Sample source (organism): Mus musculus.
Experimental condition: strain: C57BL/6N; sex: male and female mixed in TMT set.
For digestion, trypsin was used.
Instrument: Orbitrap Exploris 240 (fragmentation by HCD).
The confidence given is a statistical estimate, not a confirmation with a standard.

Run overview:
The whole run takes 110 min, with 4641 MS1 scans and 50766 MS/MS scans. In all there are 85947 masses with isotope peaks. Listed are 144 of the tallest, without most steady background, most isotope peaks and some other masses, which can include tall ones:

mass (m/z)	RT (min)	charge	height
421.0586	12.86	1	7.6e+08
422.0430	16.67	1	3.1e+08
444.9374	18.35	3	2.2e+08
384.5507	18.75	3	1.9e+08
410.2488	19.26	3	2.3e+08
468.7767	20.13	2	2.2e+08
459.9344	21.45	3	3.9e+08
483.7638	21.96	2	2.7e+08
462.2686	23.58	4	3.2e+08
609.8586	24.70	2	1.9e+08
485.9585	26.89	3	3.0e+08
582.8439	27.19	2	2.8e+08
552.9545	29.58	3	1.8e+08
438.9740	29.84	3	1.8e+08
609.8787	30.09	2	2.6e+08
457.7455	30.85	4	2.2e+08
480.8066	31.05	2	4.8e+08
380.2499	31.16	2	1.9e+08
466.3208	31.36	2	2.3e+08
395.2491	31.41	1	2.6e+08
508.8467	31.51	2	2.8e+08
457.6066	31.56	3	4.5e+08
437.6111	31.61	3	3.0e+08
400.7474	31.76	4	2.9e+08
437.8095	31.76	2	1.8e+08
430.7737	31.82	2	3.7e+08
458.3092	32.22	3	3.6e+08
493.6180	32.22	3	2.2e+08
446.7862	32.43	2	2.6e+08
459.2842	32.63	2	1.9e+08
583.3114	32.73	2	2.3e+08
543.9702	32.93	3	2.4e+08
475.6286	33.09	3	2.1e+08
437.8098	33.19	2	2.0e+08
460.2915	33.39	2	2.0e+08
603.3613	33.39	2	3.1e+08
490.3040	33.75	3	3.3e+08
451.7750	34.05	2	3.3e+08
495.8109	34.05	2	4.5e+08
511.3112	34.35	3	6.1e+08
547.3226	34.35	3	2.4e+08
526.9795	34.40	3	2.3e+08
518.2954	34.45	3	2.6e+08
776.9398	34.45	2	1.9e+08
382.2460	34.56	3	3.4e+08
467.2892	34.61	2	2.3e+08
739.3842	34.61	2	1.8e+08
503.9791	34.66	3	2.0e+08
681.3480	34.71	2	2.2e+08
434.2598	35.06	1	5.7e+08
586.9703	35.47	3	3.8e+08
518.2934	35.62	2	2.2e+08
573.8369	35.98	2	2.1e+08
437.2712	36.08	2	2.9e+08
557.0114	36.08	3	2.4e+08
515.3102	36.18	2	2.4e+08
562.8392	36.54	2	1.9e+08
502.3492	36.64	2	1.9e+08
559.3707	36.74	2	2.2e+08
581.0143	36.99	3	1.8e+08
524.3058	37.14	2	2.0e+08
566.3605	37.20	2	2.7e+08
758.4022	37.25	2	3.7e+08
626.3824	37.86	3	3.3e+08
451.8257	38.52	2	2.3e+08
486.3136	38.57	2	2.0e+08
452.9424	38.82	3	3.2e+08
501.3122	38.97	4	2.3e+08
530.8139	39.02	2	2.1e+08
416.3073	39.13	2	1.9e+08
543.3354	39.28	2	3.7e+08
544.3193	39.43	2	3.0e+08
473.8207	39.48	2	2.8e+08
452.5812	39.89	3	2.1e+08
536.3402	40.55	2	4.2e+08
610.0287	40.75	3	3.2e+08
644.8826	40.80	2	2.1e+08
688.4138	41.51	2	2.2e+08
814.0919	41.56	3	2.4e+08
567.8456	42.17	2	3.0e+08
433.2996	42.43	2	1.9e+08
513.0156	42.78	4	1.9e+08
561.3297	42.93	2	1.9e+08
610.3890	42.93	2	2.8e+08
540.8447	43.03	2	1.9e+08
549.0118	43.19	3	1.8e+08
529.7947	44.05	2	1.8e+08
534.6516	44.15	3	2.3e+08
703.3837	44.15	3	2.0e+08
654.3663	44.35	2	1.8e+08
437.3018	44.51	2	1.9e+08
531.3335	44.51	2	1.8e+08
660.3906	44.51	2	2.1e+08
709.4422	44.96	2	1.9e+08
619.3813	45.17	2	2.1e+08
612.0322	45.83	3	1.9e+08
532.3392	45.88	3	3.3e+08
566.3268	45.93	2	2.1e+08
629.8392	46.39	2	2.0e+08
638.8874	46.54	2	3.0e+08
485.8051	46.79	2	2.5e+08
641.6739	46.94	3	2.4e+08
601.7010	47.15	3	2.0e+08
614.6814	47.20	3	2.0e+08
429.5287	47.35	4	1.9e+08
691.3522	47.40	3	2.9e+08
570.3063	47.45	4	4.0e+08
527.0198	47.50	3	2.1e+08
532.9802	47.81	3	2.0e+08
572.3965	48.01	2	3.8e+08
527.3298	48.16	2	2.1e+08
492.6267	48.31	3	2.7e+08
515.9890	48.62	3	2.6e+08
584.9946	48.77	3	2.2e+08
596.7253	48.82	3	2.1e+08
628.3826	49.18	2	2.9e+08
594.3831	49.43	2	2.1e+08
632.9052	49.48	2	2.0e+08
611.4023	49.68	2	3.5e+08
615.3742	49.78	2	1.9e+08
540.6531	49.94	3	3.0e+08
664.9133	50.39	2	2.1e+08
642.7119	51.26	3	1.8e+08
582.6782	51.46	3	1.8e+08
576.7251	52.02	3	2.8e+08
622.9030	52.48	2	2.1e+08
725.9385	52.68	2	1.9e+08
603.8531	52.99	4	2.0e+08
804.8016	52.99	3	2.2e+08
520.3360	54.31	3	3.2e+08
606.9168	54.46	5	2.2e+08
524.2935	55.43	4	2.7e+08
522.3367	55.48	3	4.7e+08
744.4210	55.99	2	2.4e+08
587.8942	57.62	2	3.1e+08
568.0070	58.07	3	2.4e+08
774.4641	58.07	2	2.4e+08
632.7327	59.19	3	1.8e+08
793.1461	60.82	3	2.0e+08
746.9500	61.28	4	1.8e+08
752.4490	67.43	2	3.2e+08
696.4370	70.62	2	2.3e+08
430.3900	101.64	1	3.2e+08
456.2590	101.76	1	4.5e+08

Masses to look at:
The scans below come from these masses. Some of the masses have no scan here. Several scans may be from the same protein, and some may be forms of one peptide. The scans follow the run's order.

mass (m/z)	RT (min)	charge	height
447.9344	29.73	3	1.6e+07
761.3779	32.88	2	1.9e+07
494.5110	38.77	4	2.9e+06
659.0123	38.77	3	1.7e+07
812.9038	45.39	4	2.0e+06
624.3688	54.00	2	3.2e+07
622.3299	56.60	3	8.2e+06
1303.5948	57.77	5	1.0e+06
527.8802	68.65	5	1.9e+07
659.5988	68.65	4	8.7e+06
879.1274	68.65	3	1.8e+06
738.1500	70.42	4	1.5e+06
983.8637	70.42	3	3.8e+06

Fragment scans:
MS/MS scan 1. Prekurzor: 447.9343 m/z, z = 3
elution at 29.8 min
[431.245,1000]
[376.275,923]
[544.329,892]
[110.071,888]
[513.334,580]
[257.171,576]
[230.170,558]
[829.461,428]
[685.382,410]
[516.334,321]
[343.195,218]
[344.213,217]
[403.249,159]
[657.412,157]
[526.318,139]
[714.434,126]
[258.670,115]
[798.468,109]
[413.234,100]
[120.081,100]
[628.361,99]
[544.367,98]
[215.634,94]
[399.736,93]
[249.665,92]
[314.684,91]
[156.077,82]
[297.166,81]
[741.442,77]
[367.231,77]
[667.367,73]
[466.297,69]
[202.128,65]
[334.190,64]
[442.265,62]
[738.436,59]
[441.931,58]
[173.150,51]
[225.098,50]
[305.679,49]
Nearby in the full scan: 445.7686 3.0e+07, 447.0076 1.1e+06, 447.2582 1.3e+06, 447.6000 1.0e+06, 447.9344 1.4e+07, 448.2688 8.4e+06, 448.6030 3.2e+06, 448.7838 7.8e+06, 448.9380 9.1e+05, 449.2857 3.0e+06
Putative IDs:
1. [TMT6plex]-NSIIGDHK[TMT6plex] (prob. 0.99)
From: Meprin A subunit beta (Mep1b, Q61847)
What each peak is: imm H (110.071), whole tag (230.170), y2^2 (257.171), y3-H2O^2 (305.679), y3^2 (314.684), y4-H2O^2 (334.190), y4^2 (343.195), b1 (344.213), y1 (376.275), y5^2 (399.736), a2 (403.249), b2-H2O (413.234), b2 (431.245), precursor-H2O^3 (441.931), precursor-H2O^3 13C (442.265), y2 (513.334), a3 (516.334), b3-H2O (526.318), b3 (544.329), y3 (628.361), b4 (657.412), y4-H2O (667.367), y4 (685.382), b5 (714.434), y5 (798.468), b6 (829.461)

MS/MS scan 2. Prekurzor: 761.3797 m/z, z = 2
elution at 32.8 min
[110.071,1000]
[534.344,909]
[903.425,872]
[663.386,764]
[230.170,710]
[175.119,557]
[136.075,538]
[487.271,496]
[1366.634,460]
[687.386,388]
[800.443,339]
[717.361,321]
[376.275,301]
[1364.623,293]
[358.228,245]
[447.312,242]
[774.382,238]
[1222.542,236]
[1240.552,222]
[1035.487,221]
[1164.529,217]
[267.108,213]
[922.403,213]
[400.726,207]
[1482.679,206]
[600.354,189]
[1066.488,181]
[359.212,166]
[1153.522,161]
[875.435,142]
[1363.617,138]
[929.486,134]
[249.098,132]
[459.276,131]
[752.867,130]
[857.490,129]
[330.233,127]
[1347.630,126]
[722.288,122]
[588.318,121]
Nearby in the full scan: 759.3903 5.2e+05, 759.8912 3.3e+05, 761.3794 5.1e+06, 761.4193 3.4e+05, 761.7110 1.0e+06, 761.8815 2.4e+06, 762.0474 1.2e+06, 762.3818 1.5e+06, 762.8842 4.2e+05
Putative IDs:
1. [TMT6plex]-QELSIGTNC[Carbamidomethyl]DR (prob. 0.99)
From: Meprin A subunit beta (Mep1b, Q61847)
What each peak is: y1 (175.119), whole tag (230.170), a1 (330.233), b1 (358.228), a2 (459.276), b2 (487.271), b3 (600.354), b4 (687.386), y6 (722.288), precursor-NH3^2 (752.867), b6 (857.490), y8 (922.403), y9 (1035.487), y10 (1164.529), b10 (1347.630)

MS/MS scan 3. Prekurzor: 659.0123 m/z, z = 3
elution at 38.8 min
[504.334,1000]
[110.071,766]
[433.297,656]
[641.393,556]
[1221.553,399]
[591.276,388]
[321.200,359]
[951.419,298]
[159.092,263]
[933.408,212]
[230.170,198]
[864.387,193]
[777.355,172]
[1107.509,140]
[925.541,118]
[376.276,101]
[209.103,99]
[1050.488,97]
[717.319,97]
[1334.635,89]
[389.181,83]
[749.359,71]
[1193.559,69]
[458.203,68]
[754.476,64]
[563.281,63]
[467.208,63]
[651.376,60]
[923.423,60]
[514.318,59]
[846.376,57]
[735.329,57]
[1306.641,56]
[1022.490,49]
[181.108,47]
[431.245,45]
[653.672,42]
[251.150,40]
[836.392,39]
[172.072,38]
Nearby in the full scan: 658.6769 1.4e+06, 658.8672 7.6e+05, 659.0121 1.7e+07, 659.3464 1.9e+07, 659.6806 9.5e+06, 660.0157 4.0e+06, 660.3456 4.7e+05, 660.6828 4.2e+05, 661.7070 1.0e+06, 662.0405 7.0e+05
Putative IDs:
1. [TMT6plex]-GSGC[Carbamidomethyl]WSSVGNIHAGK[TMT6plex] (prob. 0.99)
From: Meprin A subunit beta (Mep1b, Q61847)
What each peak is: imm H (110.071), imm W (159.092), internal-GN (172.072), internal-HA-CO (181.108), internal-HA (209.103), whole tag (230.170), internal-IH (251.150), y4^2 (321.200), y1 (376.276), b3 (431.245), y2 (433.297), y3 (504.334), a4 (563.281), b4 (591.276), y4 (641.393), a5 (749.359), y5 (754.476), b5 (777.355), a6 (836.392), b6-H2O (846.376), b6 (864.387), a7 (923.423), y7 (925.541), b7-H2O (933.408), b7 (951.419), a8 (1022.490), b8 (1050.488), b9 (1107.509), a10 (1193.559), b10 (1221.553), a11 (1306.641), b11 (1334.635)

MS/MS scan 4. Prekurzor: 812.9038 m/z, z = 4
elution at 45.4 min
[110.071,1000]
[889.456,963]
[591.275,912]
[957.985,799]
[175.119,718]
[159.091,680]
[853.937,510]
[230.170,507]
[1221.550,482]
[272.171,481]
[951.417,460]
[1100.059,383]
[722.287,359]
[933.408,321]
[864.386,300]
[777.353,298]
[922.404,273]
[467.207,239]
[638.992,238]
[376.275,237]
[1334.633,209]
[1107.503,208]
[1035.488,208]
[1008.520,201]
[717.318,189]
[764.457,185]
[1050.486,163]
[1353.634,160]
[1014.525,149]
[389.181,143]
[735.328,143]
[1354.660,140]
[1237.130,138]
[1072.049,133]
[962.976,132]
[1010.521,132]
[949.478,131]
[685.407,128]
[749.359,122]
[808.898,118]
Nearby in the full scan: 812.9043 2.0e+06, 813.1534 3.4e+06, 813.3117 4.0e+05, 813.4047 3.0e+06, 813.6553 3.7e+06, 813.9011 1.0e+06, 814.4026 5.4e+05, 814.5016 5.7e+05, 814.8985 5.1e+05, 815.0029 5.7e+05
Compared with scan 3, the neutral mass is about 1273.57 Da heavier. Shared peaks include scan 3's b4, b5, b6, b7, b8, b9, b10 and b11. Moved by the same mass, divided by the ion's charge: scan 3's y4^2 to 957.985 (y15^2 here).
Putative IDs:
1. [TMT6plex]-GSGC[Carbamidomethyl]WSSVGNIHAGK[TMT6plex]QELSIGTNC[Carbamidomethyl]DR (prob. 0.99)
From: Meprin A subunit beta (Mep1b, Q61847)
What each peak is: imm H (110.071), imm W (159.091), y1 (175.119), whole tag (230.170), b4 (591.275), y15^3 (638.992), y6 (722.287), a5 (749.359), b5 (777.353), y13^2 (853.937), b6 (864.386), y14^2 (889.456), y8 (922.404), b7-H2O (933.408), y15-NH3^2 (949.478), b7 (951.417), y15^2 (957.985), y16^2 (1014.525), y9 (1035.488), b8 (1050.486), y18^2 (1100.059), b9 (1107.503), b10 (1221.550), b11 (1334.633)

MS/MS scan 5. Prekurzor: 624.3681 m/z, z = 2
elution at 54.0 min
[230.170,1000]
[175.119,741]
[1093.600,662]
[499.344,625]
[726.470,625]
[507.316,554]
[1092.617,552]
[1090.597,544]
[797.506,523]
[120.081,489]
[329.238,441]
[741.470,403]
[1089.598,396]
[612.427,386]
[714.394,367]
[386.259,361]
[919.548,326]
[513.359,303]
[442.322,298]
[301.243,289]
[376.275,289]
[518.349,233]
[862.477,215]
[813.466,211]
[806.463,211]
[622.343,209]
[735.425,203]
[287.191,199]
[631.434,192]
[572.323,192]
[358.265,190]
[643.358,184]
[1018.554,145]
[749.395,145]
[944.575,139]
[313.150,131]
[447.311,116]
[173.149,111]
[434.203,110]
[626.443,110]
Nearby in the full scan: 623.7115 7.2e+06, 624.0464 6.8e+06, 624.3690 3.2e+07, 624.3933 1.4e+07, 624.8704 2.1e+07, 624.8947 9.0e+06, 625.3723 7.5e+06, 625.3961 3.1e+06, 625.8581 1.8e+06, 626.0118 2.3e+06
Putative IDs:
1. [TMT6plex]-GVILNAFER (prob. 0.99)
From: Meprin A subunit beta (Mep1b, Q61847)
What each peak is: imm F (120.081), y1 (175.119), whole tag (230.170), b1 (287.191), a2 (358.265), b2 (386.259), y3-NH3 (434.203), b3 (499.344), b4 (612.427), b5 (726.470), y6 (749.395), b6 (797.506), y7 (862.477), b7 (944.575)
Probable second peptide in the scan: [TMT6plex]-VLAIDMK[TMT6plex], charge 2, m/z 624.39; its peaks: y1 (376.275), b2 (442.322), y2 (507.316), b3 (513.359), y3 (622.343), b4 (626.443), y4 (735.425), b5 (741.470), y5 (806.463), y6 (919.548)

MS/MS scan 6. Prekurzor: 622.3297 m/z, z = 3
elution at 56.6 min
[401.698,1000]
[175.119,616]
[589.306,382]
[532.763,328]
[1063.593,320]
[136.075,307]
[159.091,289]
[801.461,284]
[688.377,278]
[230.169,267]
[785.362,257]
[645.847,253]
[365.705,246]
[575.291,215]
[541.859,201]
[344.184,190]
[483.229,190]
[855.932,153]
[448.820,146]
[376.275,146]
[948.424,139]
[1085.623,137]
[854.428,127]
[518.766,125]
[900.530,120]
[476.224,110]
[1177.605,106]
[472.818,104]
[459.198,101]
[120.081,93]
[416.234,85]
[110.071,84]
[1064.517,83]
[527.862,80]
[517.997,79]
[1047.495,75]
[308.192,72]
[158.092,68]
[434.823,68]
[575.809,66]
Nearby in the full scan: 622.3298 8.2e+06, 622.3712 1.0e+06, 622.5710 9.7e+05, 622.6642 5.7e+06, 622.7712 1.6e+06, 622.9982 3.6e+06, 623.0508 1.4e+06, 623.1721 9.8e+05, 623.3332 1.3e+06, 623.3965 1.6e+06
Putative IDs:
1. [TMT6plex]-ADRDDYVIIVWDR (prob. 0.99)
From: Meprin A subunit beta (Mep1b, Q61847)
What each peak is: imm Y (136.075), y1-NH3 (158.092), imm W (159.091), y1 (175.119), whole tag (230.169), b4^2 (344.184), b5^2 (401.698), b2 (416.234), y3-NH3 (459.198), y3 (476.224), b6^2 (483.229), b7^2 (532.763), y4 (575.291), b8^2 (589.306), b9^2 (645.847), y5 (688.377), b5-NH3 (785.362), y6 (801.461), y7 (900.530), b6-NH3 (948.424), b7-NH3 (1047.495), y8 (1063.593), b7 (1064.517), b8 (1177.605)

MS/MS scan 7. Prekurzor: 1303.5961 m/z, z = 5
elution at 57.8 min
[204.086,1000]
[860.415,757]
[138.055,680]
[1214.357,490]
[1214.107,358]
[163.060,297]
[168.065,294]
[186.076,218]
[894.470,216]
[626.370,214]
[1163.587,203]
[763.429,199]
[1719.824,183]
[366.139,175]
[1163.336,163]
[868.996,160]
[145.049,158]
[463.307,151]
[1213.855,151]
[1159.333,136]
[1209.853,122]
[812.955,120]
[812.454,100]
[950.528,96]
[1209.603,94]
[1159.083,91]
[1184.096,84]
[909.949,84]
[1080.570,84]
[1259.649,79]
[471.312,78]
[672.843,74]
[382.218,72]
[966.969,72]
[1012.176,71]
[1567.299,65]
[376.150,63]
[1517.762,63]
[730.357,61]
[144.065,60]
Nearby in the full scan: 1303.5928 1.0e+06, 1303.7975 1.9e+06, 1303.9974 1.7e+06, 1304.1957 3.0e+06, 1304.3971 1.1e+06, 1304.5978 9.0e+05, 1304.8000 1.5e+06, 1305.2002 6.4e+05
Putative IDs: no confident match

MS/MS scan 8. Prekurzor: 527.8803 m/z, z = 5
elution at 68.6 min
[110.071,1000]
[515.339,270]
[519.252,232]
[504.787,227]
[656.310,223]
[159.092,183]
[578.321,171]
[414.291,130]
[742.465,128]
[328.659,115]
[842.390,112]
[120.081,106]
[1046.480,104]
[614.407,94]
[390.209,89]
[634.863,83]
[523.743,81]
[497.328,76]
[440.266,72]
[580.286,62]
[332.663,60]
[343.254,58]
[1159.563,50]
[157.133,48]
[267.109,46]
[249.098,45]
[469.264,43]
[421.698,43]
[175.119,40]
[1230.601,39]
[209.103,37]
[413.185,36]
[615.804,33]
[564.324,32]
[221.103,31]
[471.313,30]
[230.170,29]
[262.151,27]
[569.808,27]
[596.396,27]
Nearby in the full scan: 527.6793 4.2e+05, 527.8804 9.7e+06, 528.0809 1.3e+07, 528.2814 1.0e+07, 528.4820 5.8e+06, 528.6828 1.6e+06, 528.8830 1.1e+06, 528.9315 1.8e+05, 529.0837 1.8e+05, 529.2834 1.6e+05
Putative IDs:
1. [TMT6plex]-IATVQHEFLHALGFWHEQSR (prob. 0.99)
From: Meprin A subunit beta (Mep1b, Q61847)
What each peak is: imm H (110.071), imm F (120.081), imm W (159.092), y1 (175.119), internal-HA (209.103), whole tag (230.170), internal-HE-H2O (249.098), y2 (262.151), internal-HE (267.109), y5^2 (328.659), b1 (343.254), y3 (390.209), y6-NH3^2 (413.185), b2 (414.291), y6^2 (421.698), b6^2 (440.266), b10^3 (469.264), b3-H2O (497.328), b7^2 (504.787), b3 (515.339), y4 (519.252), y8^2 (523.743), b8-NH3^2 (569.808), b8^2 (578.321), y9^2 (580.286), b4-H2O (596.396), b4 (614.407), y10^2 (615.804), b9^2 (634.863), y5 (656.310), b5 (742.465), y6 (842.390), y8 (1046.480), y9 (1159.563), y10 (1230.601)

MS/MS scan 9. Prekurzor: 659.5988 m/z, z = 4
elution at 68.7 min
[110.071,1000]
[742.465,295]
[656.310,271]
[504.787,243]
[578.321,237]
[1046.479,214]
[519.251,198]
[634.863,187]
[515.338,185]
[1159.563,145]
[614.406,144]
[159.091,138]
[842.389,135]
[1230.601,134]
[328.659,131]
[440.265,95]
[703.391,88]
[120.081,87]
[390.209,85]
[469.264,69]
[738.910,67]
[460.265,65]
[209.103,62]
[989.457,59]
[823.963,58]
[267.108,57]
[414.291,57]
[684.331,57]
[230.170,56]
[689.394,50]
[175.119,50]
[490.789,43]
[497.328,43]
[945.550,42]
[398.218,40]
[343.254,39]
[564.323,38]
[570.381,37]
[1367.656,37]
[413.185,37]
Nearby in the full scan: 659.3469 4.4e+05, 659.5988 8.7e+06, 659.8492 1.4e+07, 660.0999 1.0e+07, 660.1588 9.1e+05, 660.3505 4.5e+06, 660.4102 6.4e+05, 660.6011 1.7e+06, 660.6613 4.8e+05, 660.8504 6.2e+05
The same neutral mass as scan 8, in a different charge state and at about the same time. Recurring here: scan 8's y3, y4, y5, y5^2, y6, y8, y9 and y10.
Putative IDs:
1. [TMT6plex]-IATVQHEFLHALGFWHEQSR (prob. 0.99)
From: Meprin A subunit beta (Mep1b, Q61847)
What each peak is: imm H (110.071), imm F (120.081), imm W (159.091), y1 (175.119), internal-HA (209.103), whole tag (230.170), internal-HE (267.108), y5^2 (328.659), b1 (343.254), y3 (390.209), internal-FLH (398.218), y6-NH3^2 (413.185), b2 (414.291), b6^2 (440.265), b10^3 (469.264), b3-H2O (497.328), b7^2 (504.787), b3 (515.338), y4 (519.251), b8^2 (578.321), b4 (614.406), b9^2 (634.863), y5 (656.310), y11^2 (684.331), b10^2 (703.391), b11^2 (738.910), b5 (742.465), b13^2 (823.963), y6 (842.389), y7 (989.457), y8 (1046.479), y9 (1159.563), y10 (1230.601), y11 (1367.656)

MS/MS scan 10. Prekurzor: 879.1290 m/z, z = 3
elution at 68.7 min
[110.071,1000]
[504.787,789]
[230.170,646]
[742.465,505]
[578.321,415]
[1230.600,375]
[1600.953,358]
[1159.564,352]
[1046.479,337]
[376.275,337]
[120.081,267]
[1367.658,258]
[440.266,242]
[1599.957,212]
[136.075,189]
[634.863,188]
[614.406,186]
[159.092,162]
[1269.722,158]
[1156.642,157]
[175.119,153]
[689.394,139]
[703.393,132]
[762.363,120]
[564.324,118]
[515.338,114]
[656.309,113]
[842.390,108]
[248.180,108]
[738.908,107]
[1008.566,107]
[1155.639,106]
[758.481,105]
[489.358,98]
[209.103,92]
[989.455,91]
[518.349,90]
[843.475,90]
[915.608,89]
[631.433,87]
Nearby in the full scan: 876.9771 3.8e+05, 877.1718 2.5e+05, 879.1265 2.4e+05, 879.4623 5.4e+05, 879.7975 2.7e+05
Same neutral mass as scan 8, at another charge and at about the same time. Shared peaks include that scan's b8^2, b9^2, y1, y5, y6, y8, y9 and y10.
Putative IDs:
1. [TMT6plex]-IATVQHEFLHALGFWHEQSR (prob. 0.99)
From: Meprin A subunit beta (Mep1b, Q61847)
What each peak is: imm H (110.071), imm F (120.081), imm W (159.092), y1 (175.119), internal-HA (209.103), whole tag (230.170), b6^2 (440.266), b7^2 (504.787), b3 (515.338), b8^2 (578.321), b4 (614.406), b9^2 (634.863), y5 (656.309), b10^2 (703.393), b11^2 (738.908), b5 (742.465), y6 (842.390), y7 (989.455), b7 (1008.566), y8 (1046.479), b8 (1155.639), y9 (1159.564), y10 (1230.600), y11 (1367.658)

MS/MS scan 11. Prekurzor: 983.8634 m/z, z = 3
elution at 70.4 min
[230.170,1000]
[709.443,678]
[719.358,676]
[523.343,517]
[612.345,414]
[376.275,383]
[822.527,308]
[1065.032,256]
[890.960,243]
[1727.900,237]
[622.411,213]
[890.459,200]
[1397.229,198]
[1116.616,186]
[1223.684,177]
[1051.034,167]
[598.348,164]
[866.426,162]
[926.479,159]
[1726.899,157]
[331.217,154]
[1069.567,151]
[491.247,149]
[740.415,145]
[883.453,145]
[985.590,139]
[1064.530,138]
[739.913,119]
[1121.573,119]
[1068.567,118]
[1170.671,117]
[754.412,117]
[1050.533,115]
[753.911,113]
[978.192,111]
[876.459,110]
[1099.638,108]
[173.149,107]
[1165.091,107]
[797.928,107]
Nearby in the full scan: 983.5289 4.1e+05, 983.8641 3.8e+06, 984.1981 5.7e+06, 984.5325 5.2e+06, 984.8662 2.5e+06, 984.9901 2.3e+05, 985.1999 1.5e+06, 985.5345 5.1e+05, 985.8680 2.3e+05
Putative IDs:
1. [TMT6plex]-TC[Carbamidomethyl]IDFK[TMT6plex]PWSGEANYISVFK[TMT6plex] (prob. 0.99)
From: Meprin A subunit beta (Mep1b, Q61847)
What each peak is: whole tag (230.170), b1 (331.217), y1 (376.275), b2 (491.247), y2 (523.343), b6^2 (612.345), y3 (622.411), y4 (709.443), b4 (719.358), b8^2 (753.911), b8^2 13C (754.412), y5 (822.527), b5 (866.426), b11^2 (890.459), b11^2 13C (890.960), precursor-NH3^3 (978.192), y6 (985.590), b14^2 (1064.530), b14^2 13C (1065.032), y7 (1099.638), y8 (1170.671), b6 (1223.684), y13 (1726.899), y13 13C (1727.900)

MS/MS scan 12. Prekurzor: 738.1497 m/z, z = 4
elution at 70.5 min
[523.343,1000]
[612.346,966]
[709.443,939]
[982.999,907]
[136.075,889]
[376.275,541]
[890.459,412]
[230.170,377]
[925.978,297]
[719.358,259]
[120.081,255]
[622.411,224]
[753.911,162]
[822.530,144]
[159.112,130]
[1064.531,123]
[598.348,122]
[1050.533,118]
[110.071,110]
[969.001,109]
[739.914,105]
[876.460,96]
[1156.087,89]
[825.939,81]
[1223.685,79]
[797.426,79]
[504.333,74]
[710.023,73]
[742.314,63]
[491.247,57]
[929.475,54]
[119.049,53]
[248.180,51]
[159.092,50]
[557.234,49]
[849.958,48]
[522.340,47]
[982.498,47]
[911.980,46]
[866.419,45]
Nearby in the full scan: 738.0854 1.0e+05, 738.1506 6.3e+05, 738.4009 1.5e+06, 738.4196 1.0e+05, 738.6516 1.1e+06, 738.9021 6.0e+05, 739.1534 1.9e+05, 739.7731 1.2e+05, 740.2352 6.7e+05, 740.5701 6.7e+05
The same neutral mass as scan 11, at another charge and at about the same time. The peaks in common include that scan's b8^2, b11^2, b14^2, y1, y2, y3, y4 and y5.
Putative IDs:
1. [TMT6plex]-TC[Carbamidomethyl]IDFK[TMT6plex]PWSGEANYISVFK[TMT6plex] (prob. 0.99)
From: Meprin A subunit beta (Mep1b, Q61847)
What each peak is: imm F (120.081), imm Y (136.075), imm W (159.092), whole tag (230.170), y1 (376.275), b2 (491.247), y2 (523.343), internal-PWSGE (557.234), b6^2 (612.346), y3 (622.411), y4 (709.443), b4 (719.358), b8^2 (753.911), b9^2 (797.426), y5 (822.530), b10^2 (825.939), b5 (866.419), b11^2 (890.459), b12^2 (925.978), b13^2 (982.999), b14^2 (1064.531), b6 (1223.685)

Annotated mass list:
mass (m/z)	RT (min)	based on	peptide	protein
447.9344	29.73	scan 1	[TMT6plex]-NSIIGDHK[TMT6plex]	Mep1b
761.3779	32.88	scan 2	[TMT6plex]-QELSIGTNC[Carbamidomethyl]DR	Mep1b
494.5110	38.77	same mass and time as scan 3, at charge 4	[TMT6plex]-GSGC[Carbamidomethyl]WSSVGNIHAGK[TMT6plex]	Mep1b
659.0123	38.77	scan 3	[TMT6plex]-GSGC[Carbamidomethyl]WSSVGNIHAGK[TMT6plex]	Mep1b
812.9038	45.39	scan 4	[TMT6plex]-GSGC[Carbamidomethyl]WSSVGNIHAGK[TMT6plex]QELSIGTNC[Carbamidomethyl]DR	Mep1b
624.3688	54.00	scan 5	[TMT6plex]-GVILNAFER	Mep1b
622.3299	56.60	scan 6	[TMT6plex]-ADRDDYVIIVWDR	Mep1b
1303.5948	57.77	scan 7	unlabelled	-
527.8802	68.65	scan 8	[TMT6plex]-IATVQHEFLHALGFWHEQSR	Mep1b
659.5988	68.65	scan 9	[TMT6plex]-IATVQHEFLHALGFWHEQSR	Mep1b
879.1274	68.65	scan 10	[TMT6plex]-IATVQHEFLHALGFWHEQSR	Mep1b
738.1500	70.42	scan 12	[TMT6plex]-TC[Carbamidomethyl]IDFK[TMT6plex]PWSGEANYISVFK[TMT6plex]	Mep1b
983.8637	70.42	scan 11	[TMT6plex]-TC[Carbamidomethyl]IDFK[TMT6plex]PWSGEANYISVFK[TMT6plex]	Mep1b

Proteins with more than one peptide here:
- Scans 1, 2, 3, 4, 5, 6, 8, 9, 10, 11 and 12: 8 peptides of Meprin A subunit beta (Mep1b, Q61847). These scans cover residues 63-70, 90-98 and 103-180 of its 704 residues.